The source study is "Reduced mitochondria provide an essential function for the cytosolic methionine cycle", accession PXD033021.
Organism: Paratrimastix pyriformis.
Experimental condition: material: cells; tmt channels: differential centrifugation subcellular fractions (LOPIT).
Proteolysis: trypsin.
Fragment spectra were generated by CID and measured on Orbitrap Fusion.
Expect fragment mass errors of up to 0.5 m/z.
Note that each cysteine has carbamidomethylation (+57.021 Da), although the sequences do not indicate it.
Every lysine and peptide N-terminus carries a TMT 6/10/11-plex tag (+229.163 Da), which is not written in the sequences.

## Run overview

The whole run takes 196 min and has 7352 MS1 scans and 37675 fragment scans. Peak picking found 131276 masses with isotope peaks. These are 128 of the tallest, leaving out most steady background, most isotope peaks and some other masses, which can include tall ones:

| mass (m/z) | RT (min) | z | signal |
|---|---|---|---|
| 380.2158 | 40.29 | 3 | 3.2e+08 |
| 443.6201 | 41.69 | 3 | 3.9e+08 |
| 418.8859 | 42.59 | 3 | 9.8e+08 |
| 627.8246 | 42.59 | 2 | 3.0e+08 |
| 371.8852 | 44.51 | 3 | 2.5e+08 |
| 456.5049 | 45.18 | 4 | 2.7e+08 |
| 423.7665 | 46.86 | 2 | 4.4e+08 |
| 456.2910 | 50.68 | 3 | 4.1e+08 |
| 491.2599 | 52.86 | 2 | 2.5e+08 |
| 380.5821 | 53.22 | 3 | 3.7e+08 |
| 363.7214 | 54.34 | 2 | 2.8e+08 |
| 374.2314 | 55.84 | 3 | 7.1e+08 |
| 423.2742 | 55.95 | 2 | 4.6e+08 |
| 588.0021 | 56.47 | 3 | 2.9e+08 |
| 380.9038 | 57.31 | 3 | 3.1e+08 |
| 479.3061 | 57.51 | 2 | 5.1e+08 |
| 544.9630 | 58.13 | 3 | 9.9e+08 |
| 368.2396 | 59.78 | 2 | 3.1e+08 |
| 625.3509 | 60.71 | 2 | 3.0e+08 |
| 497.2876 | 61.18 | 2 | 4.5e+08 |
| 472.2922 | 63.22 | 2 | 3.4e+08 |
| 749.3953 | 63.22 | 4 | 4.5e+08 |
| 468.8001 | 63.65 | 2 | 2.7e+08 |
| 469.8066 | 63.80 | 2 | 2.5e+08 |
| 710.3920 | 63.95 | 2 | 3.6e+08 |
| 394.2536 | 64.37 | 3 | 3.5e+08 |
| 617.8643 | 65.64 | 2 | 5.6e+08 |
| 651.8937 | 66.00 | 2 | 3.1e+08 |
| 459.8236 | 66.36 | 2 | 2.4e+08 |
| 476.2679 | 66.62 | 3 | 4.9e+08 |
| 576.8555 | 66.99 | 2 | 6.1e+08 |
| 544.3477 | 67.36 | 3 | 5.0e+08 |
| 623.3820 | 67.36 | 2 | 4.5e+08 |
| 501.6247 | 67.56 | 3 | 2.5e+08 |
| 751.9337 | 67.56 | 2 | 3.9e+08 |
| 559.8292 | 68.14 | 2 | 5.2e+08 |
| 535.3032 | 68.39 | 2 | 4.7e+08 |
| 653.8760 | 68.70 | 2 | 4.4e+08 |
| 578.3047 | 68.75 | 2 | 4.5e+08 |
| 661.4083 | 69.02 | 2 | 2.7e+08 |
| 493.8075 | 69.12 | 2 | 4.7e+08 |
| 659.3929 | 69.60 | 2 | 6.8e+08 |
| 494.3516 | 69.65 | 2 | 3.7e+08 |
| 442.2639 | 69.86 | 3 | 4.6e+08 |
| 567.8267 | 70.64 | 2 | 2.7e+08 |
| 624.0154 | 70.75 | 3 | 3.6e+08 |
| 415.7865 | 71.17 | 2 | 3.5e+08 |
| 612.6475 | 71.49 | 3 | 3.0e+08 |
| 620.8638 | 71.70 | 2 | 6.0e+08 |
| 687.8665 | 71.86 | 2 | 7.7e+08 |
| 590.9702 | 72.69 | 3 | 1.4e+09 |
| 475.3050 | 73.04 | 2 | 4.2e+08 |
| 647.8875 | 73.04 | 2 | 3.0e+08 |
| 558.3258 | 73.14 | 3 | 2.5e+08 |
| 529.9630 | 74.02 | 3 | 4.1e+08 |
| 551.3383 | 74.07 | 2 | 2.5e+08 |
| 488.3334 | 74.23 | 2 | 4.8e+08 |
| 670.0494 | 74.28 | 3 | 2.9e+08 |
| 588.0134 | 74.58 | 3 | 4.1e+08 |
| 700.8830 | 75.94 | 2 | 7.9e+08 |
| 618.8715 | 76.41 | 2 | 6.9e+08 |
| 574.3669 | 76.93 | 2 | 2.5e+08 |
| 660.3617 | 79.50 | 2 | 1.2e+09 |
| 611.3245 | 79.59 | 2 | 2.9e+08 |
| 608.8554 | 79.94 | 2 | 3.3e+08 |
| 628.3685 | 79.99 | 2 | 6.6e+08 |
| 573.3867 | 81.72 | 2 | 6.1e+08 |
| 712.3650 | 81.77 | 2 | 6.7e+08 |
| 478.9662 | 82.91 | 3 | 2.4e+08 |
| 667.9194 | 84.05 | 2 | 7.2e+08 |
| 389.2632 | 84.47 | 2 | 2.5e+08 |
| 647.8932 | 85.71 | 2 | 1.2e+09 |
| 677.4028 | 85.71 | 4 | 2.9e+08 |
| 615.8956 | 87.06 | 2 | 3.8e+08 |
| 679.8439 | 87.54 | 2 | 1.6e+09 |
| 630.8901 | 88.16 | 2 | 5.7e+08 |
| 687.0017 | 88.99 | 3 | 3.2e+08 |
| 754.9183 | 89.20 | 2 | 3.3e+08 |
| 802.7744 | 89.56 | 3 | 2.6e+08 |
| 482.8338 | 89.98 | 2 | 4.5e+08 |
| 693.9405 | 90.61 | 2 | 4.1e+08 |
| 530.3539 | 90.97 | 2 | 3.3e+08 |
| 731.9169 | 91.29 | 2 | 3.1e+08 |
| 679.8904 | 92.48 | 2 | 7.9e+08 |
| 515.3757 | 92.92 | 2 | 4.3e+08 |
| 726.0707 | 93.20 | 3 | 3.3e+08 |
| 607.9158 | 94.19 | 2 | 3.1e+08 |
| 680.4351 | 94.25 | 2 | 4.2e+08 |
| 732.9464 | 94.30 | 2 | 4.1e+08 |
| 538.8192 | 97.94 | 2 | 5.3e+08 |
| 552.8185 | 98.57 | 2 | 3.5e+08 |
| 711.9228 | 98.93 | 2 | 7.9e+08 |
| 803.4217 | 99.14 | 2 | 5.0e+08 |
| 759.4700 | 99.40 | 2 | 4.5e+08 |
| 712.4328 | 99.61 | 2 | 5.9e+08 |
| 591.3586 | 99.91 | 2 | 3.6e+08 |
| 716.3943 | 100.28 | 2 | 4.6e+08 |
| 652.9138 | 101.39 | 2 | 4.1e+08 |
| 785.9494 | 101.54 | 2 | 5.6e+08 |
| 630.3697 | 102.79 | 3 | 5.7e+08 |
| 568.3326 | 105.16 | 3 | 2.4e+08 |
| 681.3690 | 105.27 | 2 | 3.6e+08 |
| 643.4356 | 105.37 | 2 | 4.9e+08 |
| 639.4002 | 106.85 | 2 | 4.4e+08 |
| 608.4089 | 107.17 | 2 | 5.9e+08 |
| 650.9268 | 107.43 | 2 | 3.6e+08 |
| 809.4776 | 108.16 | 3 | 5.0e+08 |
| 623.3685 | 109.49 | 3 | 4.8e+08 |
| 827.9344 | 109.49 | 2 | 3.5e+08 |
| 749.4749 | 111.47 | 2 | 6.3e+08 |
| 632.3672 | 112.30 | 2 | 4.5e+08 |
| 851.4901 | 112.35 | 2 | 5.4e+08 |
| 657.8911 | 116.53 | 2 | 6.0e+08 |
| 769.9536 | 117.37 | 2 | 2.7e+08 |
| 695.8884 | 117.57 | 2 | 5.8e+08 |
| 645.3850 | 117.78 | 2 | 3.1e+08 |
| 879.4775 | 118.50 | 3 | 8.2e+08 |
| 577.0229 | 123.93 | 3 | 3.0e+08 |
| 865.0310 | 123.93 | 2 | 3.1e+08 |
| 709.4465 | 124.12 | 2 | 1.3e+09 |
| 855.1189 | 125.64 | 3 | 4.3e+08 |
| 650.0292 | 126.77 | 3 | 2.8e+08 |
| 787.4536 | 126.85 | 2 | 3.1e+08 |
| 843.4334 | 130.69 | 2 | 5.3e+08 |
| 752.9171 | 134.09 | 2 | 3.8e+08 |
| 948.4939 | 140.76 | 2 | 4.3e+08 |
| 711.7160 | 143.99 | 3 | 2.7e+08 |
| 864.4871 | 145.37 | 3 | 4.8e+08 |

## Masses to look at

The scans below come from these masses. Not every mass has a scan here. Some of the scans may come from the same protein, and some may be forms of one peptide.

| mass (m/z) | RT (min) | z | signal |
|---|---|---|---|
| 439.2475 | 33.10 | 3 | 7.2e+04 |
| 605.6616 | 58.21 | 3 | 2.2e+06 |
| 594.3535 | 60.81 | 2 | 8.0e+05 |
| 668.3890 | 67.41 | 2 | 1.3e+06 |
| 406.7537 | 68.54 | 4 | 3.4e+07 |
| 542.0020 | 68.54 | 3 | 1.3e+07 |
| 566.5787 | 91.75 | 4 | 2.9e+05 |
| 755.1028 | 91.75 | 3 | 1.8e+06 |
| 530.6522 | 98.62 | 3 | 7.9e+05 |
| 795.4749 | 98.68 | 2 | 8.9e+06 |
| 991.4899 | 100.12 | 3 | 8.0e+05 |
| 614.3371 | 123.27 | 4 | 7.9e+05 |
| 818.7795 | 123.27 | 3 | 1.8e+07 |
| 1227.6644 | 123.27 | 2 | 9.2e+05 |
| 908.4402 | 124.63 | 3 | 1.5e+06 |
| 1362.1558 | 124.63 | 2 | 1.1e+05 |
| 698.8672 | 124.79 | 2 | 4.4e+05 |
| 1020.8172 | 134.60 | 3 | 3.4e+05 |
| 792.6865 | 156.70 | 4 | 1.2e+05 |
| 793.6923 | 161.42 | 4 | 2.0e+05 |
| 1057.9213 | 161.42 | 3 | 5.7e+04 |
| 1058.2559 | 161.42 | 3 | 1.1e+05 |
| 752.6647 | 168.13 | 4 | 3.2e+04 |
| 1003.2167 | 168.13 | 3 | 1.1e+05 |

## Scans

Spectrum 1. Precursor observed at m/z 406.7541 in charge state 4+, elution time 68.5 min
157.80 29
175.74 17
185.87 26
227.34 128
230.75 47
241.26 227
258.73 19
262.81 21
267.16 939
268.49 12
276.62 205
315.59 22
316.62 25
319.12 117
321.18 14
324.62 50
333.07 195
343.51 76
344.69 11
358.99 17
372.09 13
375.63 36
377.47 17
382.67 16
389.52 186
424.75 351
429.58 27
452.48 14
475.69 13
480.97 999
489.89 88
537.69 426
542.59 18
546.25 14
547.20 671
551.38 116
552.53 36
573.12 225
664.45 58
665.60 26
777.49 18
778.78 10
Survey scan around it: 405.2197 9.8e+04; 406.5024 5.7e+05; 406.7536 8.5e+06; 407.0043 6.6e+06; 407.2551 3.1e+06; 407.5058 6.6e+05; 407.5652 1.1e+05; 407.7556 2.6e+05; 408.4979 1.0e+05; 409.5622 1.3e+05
Interpreted peaks: 480.97 is y6++ | 537.69 is y7++ | 573.12 is y8++ | 343.51 is b1 | 551.38 is b3 | 276.62 is b3++ | 664.45 is b4 | 333.07 is b4++ | 389.52 is b5++ | 547.20 is b8++ | 267.16 is y2++ or b3-H2O++ | 424.75 is b6++ or y5++ | 552.53 is b3 13C | 665.60 is b4 13C
Assignment: LHALLAEDKR, confident
Protein: Pyruvate:ferredoxin oxidoreductase (PAPYR_5359, A0ABQ8UHW7)

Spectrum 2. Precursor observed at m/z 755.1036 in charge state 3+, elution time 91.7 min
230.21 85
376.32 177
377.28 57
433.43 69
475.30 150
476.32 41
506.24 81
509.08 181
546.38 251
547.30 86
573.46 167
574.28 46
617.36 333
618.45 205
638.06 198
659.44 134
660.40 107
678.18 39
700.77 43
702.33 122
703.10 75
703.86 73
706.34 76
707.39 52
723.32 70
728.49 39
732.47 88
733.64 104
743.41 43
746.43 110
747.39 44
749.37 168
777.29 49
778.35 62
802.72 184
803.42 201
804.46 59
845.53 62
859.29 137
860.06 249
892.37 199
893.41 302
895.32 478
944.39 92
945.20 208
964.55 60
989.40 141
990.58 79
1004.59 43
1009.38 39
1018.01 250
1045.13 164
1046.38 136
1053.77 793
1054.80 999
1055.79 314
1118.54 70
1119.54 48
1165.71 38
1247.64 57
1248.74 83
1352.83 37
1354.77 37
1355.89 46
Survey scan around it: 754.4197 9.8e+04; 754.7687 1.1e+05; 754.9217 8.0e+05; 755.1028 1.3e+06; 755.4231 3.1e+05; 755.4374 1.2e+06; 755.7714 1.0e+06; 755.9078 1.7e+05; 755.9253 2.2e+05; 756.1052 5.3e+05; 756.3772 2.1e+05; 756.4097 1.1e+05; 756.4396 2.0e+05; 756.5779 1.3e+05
Interpreted peaks: 376.32 is y1 | 659.44 is y4 | 509.08 is y5++ | 638.06 is y7++ | 702.33 is y8++ | 802.72 is y10++ | 1118.54 is b9 | 1247.64 is b10 | 803.42 is b11++ | 944.39 is b14++ | 475.30 is y2 or b3 | 546.38 is y3 or b4 | 573.46 is y6++ or y11+++ | 859.29 is b12++ or y11++ | 895.32 is y12++ or b13++ | 989.40 is b8 or y14++ | 749.37 is precursor-H2O+++ | 377.28 is y1 13C | 1119.54 is b9 13C
Assignment: GGMANSIEEEKLAVK, confident
Protein: Pyruvate:ferredoxin oxidoreductase (PAPYR_5359, A0ABQ8UHW7)

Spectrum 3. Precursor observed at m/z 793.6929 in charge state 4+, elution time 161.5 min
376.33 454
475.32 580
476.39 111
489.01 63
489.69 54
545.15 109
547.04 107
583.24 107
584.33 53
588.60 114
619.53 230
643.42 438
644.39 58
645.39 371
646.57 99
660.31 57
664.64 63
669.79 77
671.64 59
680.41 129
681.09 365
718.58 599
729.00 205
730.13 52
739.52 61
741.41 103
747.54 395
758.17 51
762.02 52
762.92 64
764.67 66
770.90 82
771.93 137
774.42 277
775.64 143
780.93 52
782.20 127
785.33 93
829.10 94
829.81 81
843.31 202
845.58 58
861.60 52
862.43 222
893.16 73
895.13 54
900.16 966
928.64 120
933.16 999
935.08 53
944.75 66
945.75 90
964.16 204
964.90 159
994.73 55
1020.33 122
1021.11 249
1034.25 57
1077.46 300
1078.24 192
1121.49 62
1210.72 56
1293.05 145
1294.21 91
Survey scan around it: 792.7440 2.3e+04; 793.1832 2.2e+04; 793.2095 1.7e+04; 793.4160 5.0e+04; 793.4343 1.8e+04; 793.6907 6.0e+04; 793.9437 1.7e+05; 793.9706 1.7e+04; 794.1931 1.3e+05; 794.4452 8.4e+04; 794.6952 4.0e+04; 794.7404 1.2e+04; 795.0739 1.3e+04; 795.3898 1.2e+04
Interpreted peaks: 376.33 is y1 | 475.32 is y2 | 588.60 is y3 | 645.39 is y4 | 774.42 is y5 | 845.58 is y6 | 583.24 is b9++ | 729.00 is b11++ | 829.10 is b13++ | 893.16 is b14++ | 928.64 is b15++ | 964.16 is b16++ | 1020.33 is b17++ | 1077.46 is b18++ | 1293.05 is b23++ | 741.41 is a5 | 476.39 is y2 13C | 646.57 is y4 13C
Assignment: YAAHPDPALYQSIQAALISSAEGLVK, confident
Protein: TmcB/TmcC TPR repeats domain-containing protein (PAPYR_1365, A0ABQ8UZF1)

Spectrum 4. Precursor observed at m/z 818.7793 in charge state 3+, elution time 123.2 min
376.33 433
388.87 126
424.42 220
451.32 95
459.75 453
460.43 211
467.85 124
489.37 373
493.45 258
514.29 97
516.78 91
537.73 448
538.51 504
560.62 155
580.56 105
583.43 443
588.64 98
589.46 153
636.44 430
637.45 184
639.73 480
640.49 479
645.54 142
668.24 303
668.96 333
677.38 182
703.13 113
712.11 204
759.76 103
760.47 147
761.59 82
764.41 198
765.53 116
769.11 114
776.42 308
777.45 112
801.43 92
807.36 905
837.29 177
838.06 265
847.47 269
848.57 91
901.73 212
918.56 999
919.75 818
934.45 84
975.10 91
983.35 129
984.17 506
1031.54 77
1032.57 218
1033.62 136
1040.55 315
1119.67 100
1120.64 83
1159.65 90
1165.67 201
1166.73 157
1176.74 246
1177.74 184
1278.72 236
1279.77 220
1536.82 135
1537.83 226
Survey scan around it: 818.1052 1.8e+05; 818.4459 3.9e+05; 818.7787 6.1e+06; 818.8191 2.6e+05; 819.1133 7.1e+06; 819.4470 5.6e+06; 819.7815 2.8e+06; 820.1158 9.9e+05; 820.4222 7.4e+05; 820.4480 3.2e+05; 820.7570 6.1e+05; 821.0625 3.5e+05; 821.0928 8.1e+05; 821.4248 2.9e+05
Interpreted peaks: 376.33 is y1 | 489.37 is y2 | 636.44 is y3 | 764.41 is y4 | 918.56 is y6 | 459.75 is y6++ | 1032.57 is y7 | 516.78 is y7++ | 1119.67 is y8 | 1176.74 is y9 | 645.54 is y10++ | 514.29 is b3 | 677.38 is b4 | 776.42 is b5 | 388.87 is b5++ | 847.47 is b6 | 424.42 is b6++ | 934.45 is b7 | 1165.67 is b9 | 583.43 is b9++ | 1278.72 is b10 | 639.73 is b10++ | 668.24 is b11++ | 712.11 is b12++ | 1536.82 is b13 | 769.11 is b13++ | 1159.65 is y9-NH3 | 637.45 is y3 13C | 765.53 is y4 13C | 777.45 is b5 13C | 848.57 is b6 13C | 1033.62 is y7 13C | 1120.64 is y8 13C | 1166.73 is b9 13C | 1177.74 is y9 13C | 1279.77 is b10 13C
Assignment: GNIYVASCAIGSNPGQFLK, confident
Protein: Pyruvate:ferredoxin oxidoreductase (PAPYR_5359, A0ABQ8UHW7)

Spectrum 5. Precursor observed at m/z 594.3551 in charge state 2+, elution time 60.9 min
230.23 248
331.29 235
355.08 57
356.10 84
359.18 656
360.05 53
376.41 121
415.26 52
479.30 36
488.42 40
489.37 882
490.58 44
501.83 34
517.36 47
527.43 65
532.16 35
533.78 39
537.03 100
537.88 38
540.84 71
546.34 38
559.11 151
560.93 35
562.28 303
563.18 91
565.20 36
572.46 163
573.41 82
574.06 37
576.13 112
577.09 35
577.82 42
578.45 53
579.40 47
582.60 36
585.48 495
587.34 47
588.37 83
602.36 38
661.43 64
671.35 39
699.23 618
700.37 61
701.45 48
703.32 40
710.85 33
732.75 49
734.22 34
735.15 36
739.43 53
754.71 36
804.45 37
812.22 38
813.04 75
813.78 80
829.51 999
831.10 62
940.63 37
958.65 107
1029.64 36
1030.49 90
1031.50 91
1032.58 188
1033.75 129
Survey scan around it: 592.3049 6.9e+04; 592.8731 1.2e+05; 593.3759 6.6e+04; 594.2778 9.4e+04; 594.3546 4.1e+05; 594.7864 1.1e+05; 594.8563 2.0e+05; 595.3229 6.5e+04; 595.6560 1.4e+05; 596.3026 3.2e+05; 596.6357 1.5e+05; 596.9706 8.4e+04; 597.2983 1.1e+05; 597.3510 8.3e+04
Interpreted peaks: 376.41 is y1 | 489.37 is y2 | 661.43 is y4 | 829.51 is y6 | 415.26 is y6++ | 359.18 is b1 | 527.43 is b3 | 699.23 is b5 | 587.34 is y3-NH3 | 671.35 is a5 | 331.29 is a1 or y4++ | 585.48 is precursor-H2O++ | 360.05 is b1 13C | 700.37 is b5 13C
Assignment: EPAGDLK, probable
Protein: Pyruvate:ferredoxin oxidoreductase (PAPYR_5359, A0ABQ8UHW7)

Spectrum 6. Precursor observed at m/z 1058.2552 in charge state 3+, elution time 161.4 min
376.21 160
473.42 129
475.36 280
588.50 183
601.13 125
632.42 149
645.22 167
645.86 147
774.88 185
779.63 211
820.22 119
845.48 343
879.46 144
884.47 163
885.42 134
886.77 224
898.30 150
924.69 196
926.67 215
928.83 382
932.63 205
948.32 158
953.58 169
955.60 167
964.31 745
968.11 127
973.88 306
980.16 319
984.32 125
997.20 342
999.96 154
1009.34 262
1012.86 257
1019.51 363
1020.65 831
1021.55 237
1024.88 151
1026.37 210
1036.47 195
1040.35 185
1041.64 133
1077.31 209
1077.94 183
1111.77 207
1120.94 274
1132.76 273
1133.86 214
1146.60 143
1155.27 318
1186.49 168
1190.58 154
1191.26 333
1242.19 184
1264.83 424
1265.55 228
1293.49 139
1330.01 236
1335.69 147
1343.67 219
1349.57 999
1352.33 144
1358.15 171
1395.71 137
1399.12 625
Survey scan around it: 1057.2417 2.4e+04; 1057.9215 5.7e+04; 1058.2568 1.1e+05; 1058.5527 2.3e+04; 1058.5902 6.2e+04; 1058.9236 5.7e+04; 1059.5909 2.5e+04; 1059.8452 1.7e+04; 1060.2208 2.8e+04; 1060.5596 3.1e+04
Interpreted peaks: 376.21 is y1 | 475.36 is y2 | 588.50 is y3 | 845.48 is y6 | 932.63 is y7 | 1019.51 is y8 | 1132.76 is y9 | 884.47 is b6 | 928.83 is b15++ | 964.31 is b16++ | 1020.65 is b17++ | 1077.31 is b18++ | 1120.94 is b19++ | 1349.57 is b24++ | 1399.12 is b25++ | 1111.77 is b19-H2O++ | 1155.27 is b20-H2O++ | 1133.86 is y9 13C
Assignment: YAAHPDPALYQSIQAALISSAEGLVK via the M+1 peak, likely
Protein: TmcB/TmcC TPR repeats domain-containing protein (PAPYR_1365, A0ABQ8UZF1), if the peptide is right

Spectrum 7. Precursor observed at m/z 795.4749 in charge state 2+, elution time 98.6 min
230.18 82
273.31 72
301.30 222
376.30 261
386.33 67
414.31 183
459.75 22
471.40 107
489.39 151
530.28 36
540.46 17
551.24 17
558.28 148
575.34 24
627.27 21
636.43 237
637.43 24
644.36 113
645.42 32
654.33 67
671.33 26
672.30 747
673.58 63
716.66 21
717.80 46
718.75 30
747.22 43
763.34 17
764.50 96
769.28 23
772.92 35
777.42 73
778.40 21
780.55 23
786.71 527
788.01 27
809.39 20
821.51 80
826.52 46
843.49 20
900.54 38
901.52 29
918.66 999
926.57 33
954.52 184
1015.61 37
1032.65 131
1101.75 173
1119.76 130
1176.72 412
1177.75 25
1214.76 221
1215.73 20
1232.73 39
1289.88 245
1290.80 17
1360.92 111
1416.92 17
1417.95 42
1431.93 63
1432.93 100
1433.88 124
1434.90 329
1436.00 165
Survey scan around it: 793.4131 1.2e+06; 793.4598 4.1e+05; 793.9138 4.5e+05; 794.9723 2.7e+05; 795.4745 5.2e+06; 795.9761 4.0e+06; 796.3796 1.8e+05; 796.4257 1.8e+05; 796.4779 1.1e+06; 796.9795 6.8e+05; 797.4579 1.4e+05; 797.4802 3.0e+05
Against scan 4, the neutral mass is about 864.38 Da lighter. Shared peaks include that scan's y2, y3, y4, y6, y6++, y7, y8 and y9. Moved by the same mass: that scan's b9 to 301.30 (b1 here), b10 to 414.31 (b2 here), b13 to 672.30 (b5 here).
Interpreted peaks: 376.30 is y1 | 489.39 is y2 | 636.43 is y3 | 764.50 is y4 | 821.51 is y5 | 918.66 is y6 | 459.75 is y6++ | 1032.65 is y7 | 1119.76 is y8 | 1176.72 is y9 | 1289.88 is y10 | 301.30 is b1 | 414.31 is b2 | 471.40 is b3 | 558.28 is b4 | 672.30 is b5 | 826.52 is b7 | 954.52 is b8 | 1214.76 is b10 | 900.54 is y6-H2O | 1015.61 is y7-NH3 | 540.46 is b4-H2O | 654.33 is b5-H2O | 809.39 is b7-NH3 | 273.31 is a1 | 386.33 is a2 | 926.57 is a8 | 1101.75 is b9 or y8-H2O | 786.71 is precursor-H2O++ | 637.43 is y3 13C | 1177.75 is y9 13C | 1215.73 is b10 13C | 1290.80 is y10 13C
Assignment: AIGSNPGQFLK, confident
Protein: Pyruvate:ferredoxin oxidoreductase (PAPYR_5359, A0ABQ8UHW7)

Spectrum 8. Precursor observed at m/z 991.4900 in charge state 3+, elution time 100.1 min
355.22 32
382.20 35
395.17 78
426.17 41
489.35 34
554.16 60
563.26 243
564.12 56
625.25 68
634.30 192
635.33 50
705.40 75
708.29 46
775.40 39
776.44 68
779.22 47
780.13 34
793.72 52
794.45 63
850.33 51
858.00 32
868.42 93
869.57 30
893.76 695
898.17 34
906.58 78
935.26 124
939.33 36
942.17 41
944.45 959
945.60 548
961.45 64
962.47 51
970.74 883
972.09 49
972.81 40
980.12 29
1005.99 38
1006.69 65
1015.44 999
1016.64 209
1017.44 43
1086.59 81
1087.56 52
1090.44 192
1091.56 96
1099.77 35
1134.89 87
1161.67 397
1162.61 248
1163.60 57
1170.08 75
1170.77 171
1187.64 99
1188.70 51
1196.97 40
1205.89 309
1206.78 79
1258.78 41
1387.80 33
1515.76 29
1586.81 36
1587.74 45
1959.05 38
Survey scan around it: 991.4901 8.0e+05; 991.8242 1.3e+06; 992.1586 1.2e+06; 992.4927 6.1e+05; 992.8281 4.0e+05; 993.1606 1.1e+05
Interpreted peaks: 395.17 is y4 | 563.26 is y6 | 634.30 is y7 | 705.40 is y8 | 776.44 is y9 | 944.45 is y11 | 1015.44 is y12 | 1086.59 is y13 | 1187.64 is y14 | 906.58 is y20++ | 942.17 is y21++ | 1099.77 is y23++ | 489.35 is b2 | 775.40 is b5 | 961.45 is b6 | 1090.44 is b7 | 1161.67 is b8 | 1387.80 is b10 | 1515.76 is b11 | 1586.81 is b12 | 893.76 is b14++ | 1134.89 is b20++ | 1170.08 is b21++ | 1205.89 is b22++ | 935.26 is b15-H2O++ | 970.74 is b16-H2O++ | 1005.99 is b17-H2O++ | 564.12 is y6 13C | 635.33 is y7 13C | 945.60 is y11 13C | 1087.56 is y13 13C | 1091.56 is b7 13C | 1162.61 is b8 13C | 1188.70 is y14 13C
Assignment: QMATNWEAPQ(+0.98)QAQATAAPAAAAPAPAAH, possible; else QMATNWEAPQQ(+0.98)AQATAAPAAAAPAPAAH, unlikely; else QMATNWEAPQQAQ(+0.98)ATAAPAAAAPAPAAH, unlikely
Protein: Pyruvate:ferredoxin oxidoreductase (PAPYR_5359, A0ABQ8UHW7)

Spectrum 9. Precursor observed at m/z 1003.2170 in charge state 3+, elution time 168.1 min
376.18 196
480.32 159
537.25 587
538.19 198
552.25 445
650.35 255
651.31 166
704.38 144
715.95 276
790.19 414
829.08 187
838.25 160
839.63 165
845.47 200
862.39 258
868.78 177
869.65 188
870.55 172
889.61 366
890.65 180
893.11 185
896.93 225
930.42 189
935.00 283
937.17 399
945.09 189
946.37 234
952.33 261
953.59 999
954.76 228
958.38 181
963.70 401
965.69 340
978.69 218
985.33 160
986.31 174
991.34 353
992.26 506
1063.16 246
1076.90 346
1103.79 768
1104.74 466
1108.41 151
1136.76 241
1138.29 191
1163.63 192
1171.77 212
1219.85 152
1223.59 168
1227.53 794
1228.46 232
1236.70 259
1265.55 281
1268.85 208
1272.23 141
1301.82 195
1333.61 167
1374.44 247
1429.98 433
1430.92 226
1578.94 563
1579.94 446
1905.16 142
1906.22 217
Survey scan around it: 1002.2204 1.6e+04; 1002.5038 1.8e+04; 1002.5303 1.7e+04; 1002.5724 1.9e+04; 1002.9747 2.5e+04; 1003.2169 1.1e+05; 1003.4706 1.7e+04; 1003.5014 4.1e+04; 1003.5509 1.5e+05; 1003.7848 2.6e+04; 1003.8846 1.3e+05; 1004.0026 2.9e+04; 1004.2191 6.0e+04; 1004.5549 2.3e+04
Interpreted peaks: 480.32 is y4 | 537.25 is y5 | 650.35 is y6 | 1268.85 is y12 | 1578.94 is y15 | 790.19 is y15++ | 1905.16 is y18 | 704.38 is b4 | 889.61 is b6 | 1103.79 is b8 | 1301.82 is b10 | 1429.98 is b11 | 978.69 is b16++ | 1163.63 is y11-H2O | 1076.90 is b18-H2O++ | 1227.53 is b21-H2O++ | 538.19 is y5 13C | 890.65 is b6 13C | 1104.74 is b8 13C | 1430.92 is b11 13C | 1579.94 is y15 13C
Assignment: TLLFANITPTQPNVSETLSTLGFASR, probable
Protein: Carboxy-terminal kinesin 2 (PAPYR_1729, A0ABQ8UR52)

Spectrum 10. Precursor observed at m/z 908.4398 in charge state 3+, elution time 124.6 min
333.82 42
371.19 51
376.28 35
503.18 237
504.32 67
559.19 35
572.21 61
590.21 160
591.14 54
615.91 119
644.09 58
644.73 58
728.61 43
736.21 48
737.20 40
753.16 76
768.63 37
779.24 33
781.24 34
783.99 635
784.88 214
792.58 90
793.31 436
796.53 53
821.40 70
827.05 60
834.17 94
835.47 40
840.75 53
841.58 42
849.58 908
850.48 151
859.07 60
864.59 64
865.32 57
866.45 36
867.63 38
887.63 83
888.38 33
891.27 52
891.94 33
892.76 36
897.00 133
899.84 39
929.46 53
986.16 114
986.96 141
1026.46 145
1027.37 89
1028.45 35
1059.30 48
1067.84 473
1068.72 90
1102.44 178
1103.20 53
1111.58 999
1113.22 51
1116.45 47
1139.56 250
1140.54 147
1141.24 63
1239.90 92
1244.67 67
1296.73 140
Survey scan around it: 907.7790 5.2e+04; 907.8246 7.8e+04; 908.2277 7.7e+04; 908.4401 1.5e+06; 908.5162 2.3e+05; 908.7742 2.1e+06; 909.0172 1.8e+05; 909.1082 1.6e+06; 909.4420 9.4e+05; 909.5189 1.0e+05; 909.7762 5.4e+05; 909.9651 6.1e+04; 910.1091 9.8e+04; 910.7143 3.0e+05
Interpreted peaks: 503.18 is y4 | 590.21 is y5 | 753.16 is y6 | 1026.46 is y8 | 1139.56 is y9 | 333.82 is b4++ | 1116.45 is b8 | 615.91 is b9++ | 793.31 is b13++ | 849.58 is b14++ | 986.16 is b16++ | 1067.84 is b17++ | 1239.90 is b20++ | 572.21 is y5-H2O | 783.99 is b13-H2O++ | 897.00 is b15-H2O++ | 1102.44 is b18-H2O++ or b18-NH3++ | 504.32 is y4 13C | 591.14 is y5 13C | 1027.37 is y8 13C | 1140.54 is y9 13C
Assignment: AVHEAESYNGPSILICYSPCIN, confident
Protein: Pyruvate:ferredoxin oxidoreductase (PAPYR_5359, A0ABQ8UHW7)

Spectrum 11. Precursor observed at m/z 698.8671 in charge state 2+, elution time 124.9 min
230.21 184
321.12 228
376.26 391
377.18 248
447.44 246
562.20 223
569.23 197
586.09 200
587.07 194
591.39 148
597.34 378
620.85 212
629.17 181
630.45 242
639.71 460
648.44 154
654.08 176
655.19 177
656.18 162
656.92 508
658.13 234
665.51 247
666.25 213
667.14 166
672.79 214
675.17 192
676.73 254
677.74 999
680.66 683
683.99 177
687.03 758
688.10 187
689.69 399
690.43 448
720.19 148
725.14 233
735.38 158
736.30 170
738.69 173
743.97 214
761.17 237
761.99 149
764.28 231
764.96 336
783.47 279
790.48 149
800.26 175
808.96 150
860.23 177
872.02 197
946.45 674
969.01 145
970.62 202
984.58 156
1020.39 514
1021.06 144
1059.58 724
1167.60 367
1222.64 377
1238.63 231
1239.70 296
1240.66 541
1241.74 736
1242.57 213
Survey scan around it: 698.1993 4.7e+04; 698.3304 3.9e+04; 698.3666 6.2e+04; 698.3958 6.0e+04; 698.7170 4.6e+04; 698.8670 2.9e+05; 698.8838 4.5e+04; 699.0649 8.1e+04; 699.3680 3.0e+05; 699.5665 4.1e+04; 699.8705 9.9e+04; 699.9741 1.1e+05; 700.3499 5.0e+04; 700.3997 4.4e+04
Interpreted peaks: 1020.39 is y7 | 597.34 is b3 | 783.47 is b4 | 946.45 is b5 | 1059.58 is b6 | 1222.64 is b7 | 321.12 is y2-NH3 | 689.69 is precursor-H2O++
Assignment: FGYWYLYR, confident
Protein: Pyruvate:ferredoxin oxidoreductase (PAPYR_5359, A0ABQ8UHW7)

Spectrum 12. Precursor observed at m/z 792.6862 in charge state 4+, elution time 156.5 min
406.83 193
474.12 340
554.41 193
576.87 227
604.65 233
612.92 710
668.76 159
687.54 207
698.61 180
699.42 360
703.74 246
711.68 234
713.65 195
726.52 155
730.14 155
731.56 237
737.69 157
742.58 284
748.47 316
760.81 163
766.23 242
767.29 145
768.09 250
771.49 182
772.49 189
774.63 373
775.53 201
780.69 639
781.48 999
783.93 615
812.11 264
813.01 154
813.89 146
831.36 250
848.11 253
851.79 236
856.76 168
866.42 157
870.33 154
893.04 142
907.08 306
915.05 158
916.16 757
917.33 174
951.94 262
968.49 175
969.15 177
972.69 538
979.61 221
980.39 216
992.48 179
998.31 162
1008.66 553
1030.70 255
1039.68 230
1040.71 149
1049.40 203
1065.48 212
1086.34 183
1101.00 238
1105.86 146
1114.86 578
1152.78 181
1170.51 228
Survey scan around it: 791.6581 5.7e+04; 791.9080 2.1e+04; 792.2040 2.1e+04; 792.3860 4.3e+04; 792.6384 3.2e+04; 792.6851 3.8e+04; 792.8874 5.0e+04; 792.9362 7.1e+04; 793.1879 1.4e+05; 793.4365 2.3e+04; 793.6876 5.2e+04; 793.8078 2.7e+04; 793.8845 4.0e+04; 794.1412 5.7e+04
Interpreted peaks: 730.14 is y6 | 831.36 is y7 | 968.49 is y8 | 576.87 is y10++ | 726.52 is y13++ | 916.16 is y16++ | 972.69 is y17++ | 1086.34 is y19++ | 1114.86 is y20++ | 474.12 is b2 | 699.42 is b4 | 612.92 is b9++ | 951.94 is b15++ | 1008.66 is b16++
Assignment: MLPQIQGNLIEHLDAIIAHTEQANLR, confident
Protein: TmcB/TmcC TPR repeats domain-containing protein (PAPYR_1365, A0ABQ8UZF1)

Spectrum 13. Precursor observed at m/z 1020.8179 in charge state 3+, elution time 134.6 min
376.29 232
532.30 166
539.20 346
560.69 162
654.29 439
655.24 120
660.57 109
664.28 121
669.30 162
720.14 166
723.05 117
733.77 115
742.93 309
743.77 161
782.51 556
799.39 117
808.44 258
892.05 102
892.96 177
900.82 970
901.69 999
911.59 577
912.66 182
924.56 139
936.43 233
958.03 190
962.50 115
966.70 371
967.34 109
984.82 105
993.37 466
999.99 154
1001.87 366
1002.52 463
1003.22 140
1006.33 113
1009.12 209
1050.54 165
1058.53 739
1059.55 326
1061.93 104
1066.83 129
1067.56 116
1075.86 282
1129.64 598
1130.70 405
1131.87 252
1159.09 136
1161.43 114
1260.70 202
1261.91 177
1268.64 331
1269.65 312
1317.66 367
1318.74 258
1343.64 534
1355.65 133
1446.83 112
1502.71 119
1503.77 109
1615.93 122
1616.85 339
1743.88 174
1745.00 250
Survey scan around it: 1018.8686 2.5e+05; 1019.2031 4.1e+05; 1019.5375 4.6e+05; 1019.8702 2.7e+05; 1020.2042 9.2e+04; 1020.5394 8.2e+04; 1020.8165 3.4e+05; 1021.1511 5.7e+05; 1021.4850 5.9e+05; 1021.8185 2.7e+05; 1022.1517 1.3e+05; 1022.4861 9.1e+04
Interpreted peaks: 376.29 is y1 | 539.20 is y2 | 654.29 is y3 | 782.51 is y4 | 911.59 is y5 | 1058.53 is y6 | 1129.64 is y7 | 1260.70 is y8 | 1317.66 is y9 | 962.50 is y14++ | 1006.33 is y15++ | 532.30 is b3 | 936.43 is b7 | 1050.54 is b8 | 1268.64 is b10 | 1355.65 is b11 | 1502.71 is b12 | 1615.93 is b13 | 808.44 is b13++ | 1743.88 is b14 | 900.82 is b15++ | 966.70 is b16++ | 1001.87 is b17++ | 1075.86 is b18++ | 669.30 is b11-H2O++ | 742.93 is b12-H2O++ | 799.39 is b13-H2O++ | 892.05 is b15-H2O++ | 655.24 is y3 13C | 912.66 is y5 13C | 1059.55 is y6 13C | 1130.70 is y7 13C | 1269.65 is b10 13C | 1318.74 is y9 13C | 1503.77 is b12 13C
Assignment: SSQSTDTNSMSFLQGMAFEQDYK, confident
Protein: TmcB/TmcC TPR repeats domain-containing protein (PAPYR_1365, A0ABQ8UZF1)

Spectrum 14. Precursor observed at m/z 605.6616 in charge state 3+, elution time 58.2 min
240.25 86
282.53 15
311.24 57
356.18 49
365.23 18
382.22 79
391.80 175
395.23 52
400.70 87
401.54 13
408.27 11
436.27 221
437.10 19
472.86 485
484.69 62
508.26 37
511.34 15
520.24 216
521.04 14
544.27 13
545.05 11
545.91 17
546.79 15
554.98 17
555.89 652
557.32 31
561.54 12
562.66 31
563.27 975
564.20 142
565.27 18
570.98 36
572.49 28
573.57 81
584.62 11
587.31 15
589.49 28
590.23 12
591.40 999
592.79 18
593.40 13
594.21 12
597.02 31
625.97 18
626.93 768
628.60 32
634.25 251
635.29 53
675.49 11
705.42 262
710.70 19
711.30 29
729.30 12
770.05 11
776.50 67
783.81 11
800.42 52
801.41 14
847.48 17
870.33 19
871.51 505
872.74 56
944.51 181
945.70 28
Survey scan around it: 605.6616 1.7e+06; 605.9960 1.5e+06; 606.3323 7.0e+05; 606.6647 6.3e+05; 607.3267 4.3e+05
Interpreted peaks: 395.23 is y4 | 563.27 is y6 | 634.25 is y7 | 705.42 is y8 | 776.50 is y9 | 944.51 is y11 | 472.86 is y11++ | 508.26 is y12++ | 557.32 is b3 | 800.42 is b6 | 400.70 is b6++ | 871.51 is b7 | 436.27 is b7++ | 520.24 is b9++ | 555.89 is b10++ | 591.40 is b11++ | 626.93 is b12++ | 564.20 is y6 13C | 635.29 is y7 13C | 801.41 is b6 13C | 945.70 is y11 13C
Assignment: QAQATAAPAAAAPAPAAH, confident
Protein: Pyruvate:ferredoxin oxidoreductase (PAPYR_5359, A0ABQ8UHW7)

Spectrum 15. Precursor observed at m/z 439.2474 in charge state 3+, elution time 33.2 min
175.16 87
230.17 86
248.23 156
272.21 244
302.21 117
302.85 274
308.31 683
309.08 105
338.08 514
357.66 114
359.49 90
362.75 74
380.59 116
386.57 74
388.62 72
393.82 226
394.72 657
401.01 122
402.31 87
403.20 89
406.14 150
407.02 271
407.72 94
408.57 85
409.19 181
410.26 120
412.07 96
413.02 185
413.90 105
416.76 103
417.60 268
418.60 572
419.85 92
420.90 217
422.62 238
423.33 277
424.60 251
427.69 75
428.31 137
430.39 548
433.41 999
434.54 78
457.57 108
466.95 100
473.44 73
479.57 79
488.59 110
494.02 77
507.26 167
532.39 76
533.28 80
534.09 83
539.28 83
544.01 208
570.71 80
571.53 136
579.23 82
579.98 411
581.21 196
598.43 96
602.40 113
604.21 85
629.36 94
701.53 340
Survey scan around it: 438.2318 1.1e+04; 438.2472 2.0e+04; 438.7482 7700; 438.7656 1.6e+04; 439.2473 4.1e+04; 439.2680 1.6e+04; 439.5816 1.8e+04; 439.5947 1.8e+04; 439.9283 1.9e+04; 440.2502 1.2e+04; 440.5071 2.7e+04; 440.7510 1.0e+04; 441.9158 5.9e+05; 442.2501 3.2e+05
Interpreted peaks: 175.16 is y1 | 402.31 is y3 | 602.40 is y5 | 701.53 is y6 | 308.31 is b3++ | 357.66 is b4++ | 507.26 is b7++ | 571.53 is b8++ | 433.41 is precursor-H2O+++
Assignment: RNDVAEVQR, probable
Protein: Carboxy-terminal kinesin 2 (PAPYR_1729, A0ABQ8UR52)

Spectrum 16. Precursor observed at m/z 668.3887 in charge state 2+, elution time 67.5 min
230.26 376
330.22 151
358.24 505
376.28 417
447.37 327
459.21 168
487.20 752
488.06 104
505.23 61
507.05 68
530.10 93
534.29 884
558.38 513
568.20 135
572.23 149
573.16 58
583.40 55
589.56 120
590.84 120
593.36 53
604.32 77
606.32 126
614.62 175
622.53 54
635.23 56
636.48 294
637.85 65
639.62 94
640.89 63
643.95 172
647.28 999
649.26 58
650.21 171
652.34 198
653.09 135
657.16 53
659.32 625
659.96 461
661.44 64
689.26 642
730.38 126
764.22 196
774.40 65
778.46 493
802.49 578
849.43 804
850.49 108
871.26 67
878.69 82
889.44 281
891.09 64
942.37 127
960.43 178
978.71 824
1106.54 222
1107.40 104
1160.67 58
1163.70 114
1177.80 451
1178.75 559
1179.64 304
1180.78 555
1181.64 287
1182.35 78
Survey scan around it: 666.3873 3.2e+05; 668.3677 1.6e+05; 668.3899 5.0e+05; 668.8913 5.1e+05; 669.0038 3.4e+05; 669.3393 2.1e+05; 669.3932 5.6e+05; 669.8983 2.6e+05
Interpreted peaks: 376.28 is y1 | 447.37 is y2 | 534.29 is y3 | 647.28 is y4 | 778.46 is y5 | 849.43 is y6 | 978.71 is y7 | 358.24 is b1 | 487.20 is b2 | 558.38 is b3 | 689.26 is b4 | 802.49 is b5 | 889.44 is b6 | 960.43 is b7 | 871.26 is b6-H2O | 942.37 is b7-H2O | 330.22 is a1 | 459.21 is a2 | 661.44 is a4 | 774.40 is a5 | 659.32 is precursor-H2O++ | 488.06 is b2 13C | 850.49 is y6 13C
Assignment: QEAMISAK, confident
Protein: Bardet-Biedl syndrome 7 protein (PAPYR_61, A0ABQ8UZR5)

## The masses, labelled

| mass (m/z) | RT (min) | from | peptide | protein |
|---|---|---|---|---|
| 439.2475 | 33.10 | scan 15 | RNDVAEVQR | Carboxy-terminal kinesin 2 (A0ABQ8UR52) |
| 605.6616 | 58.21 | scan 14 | QAQATAAPAAAAPAPAAH | Pyruvate:ferredoxin oxidoreductase (A0ABQ8UHW7) |
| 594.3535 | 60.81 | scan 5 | EPAGDLK | Pyruvate:ferredoxin oxidoreductase (A0ABQ8UHW7) |
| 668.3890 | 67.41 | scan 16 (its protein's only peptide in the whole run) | QEAMISAK | Bardet-Biedl syndrome 7 protein (A0ABQ8UZR5) (rests on one peptide) |
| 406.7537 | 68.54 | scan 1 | LHALLAEDKR | Pyruvate:ferredoxin oxidoreductase (A0ABQ8UHW7) |
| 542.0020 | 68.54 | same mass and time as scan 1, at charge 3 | LHALLAEDKR | Pyruvate:ferredoxin oxidoreductase (A0ABQ8UHW7) |
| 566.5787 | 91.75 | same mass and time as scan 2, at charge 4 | GGMANSIEEEKLAVK | Pyruvate:ferredoxin oxidoreductase (A0ABQ8UHW7) |
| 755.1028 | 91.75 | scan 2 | GGMANSIEEEKLAVK | Pyruvate:ferredoxin oxidoreductase (A0ABQ8UHW7) |
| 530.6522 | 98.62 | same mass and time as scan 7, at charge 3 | AIGSNPGQFLK | Pyruvate:ferredoxin oxidoreductase (A0ABQ8UHW7) |
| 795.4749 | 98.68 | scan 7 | AIGSNPGQFLK | Pyruvate:ferredoxin oxidoreductase (A0ABQ8UHW7) |
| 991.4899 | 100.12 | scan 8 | QMATNWEAPQ(+0.98)QAQATAAPAAAAPAPAAH (site uncertain) | Pyruvate:ferredoxin oxidoreductase (A0ABQ8UHW7) |
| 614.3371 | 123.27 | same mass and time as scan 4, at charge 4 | GNIYVASCAIGSNPGQFLK | Pyruvate:ferredoxin oxidoreductase (A0ABQ8UHW7) |
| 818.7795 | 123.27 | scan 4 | GNIYVASCAIGSNPGQFLK | Pyruvate:ferredoxin oxidoreductase (A0ABQ8UHW7) |
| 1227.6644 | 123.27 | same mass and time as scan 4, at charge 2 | GNIYVASCAIGSNPGQFLK | Pyruvate:ferredoxin oxidoreductase (A0ABQ8UHW7) |
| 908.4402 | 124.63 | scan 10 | AVHEAESYNGPSILICYSPCIN | Pyruvate:ferredoxin oxidoreductase (A0ABQ8UHW7) |
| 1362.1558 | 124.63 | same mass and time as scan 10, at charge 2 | AVHEAESYNGPSILICYSPCIN | Pyruvate:ferredoxin oxidoreductase (A0ABQ8UHW7) |
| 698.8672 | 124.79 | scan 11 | FGYWYLYR | Pyruvate:ferredoxin oxidoreductase (A0ABQ8UHW7) |
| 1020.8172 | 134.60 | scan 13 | SSQSTDTNSMSFLQGMAFEQDYK | TmcB/TmcC TPR repeats domain-containing protein (A0ABQ8UZF1) |
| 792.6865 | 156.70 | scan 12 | MLPQIQGNLIEHLDAIIAHTEQANLR | TmcB/TmcC TPR repeats domain-containing protein (A0ABQ8UZF1) |
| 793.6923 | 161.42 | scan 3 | YAAHPDPALYQSIQAALISSAEGLVK | TmcB/TmcC TPR repeats domain-containing protein (A0ABQ8UZF1) |
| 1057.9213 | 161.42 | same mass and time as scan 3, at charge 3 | YAAHPDPALYQSIQAALISSAEGLVK | TmcB/TmcC TPR repeats domain-containing protein (A0ABQ8UZF1) |
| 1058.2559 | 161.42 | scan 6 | YAAHPDPALYQSIQAALISSAEGLVK via the M+1 peak (uncertain) | TmcB/TmcC TPR repeats domain-containing protein (A0ABQ8UZF1), if the peptide is right |
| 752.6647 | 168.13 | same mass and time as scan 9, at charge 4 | TLLFANITPTQPNVSETLSTLGFASR | Carboxy-terminal kinesin 2 (A0ABQ8UR52) |
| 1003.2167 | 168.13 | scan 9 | TLLFANITPTQPNVSETLSTLGFASR | Carboxy-terminal kinesin 2 (A0ABQ8UR52) |

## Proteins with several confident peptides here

- Scans 1, 2, 4, 5, 7, 8, 10, 11 and 14: 9 peptides of Pyruvate:ferredoxin oxidoreductase (PAPYR_5359, A0ABQ8UHW7). These scans cover residues 1041-1081, 1086-1108, 1127-1133, 1156-1165 and 1173-1200 of its 1200 residues.
- Scans 3, 12 and 13: 3 peptides of TmcB/TmcC TPR repeats domain-containing protein (PAPYR_1365, A0ABQ8UZF1). These scans cover residues 624-646, 733-758 and 1615-1640 of its 1833 residues. Scan 6 may belong here too.
- Scans 9 and 15: 2 peptides of Carboxy-terminal kinesin 2 (PAPYR_1729, A0ABQ8UR52). These scans cover residues 784-792 and 1330-1355 of its 1391 residues.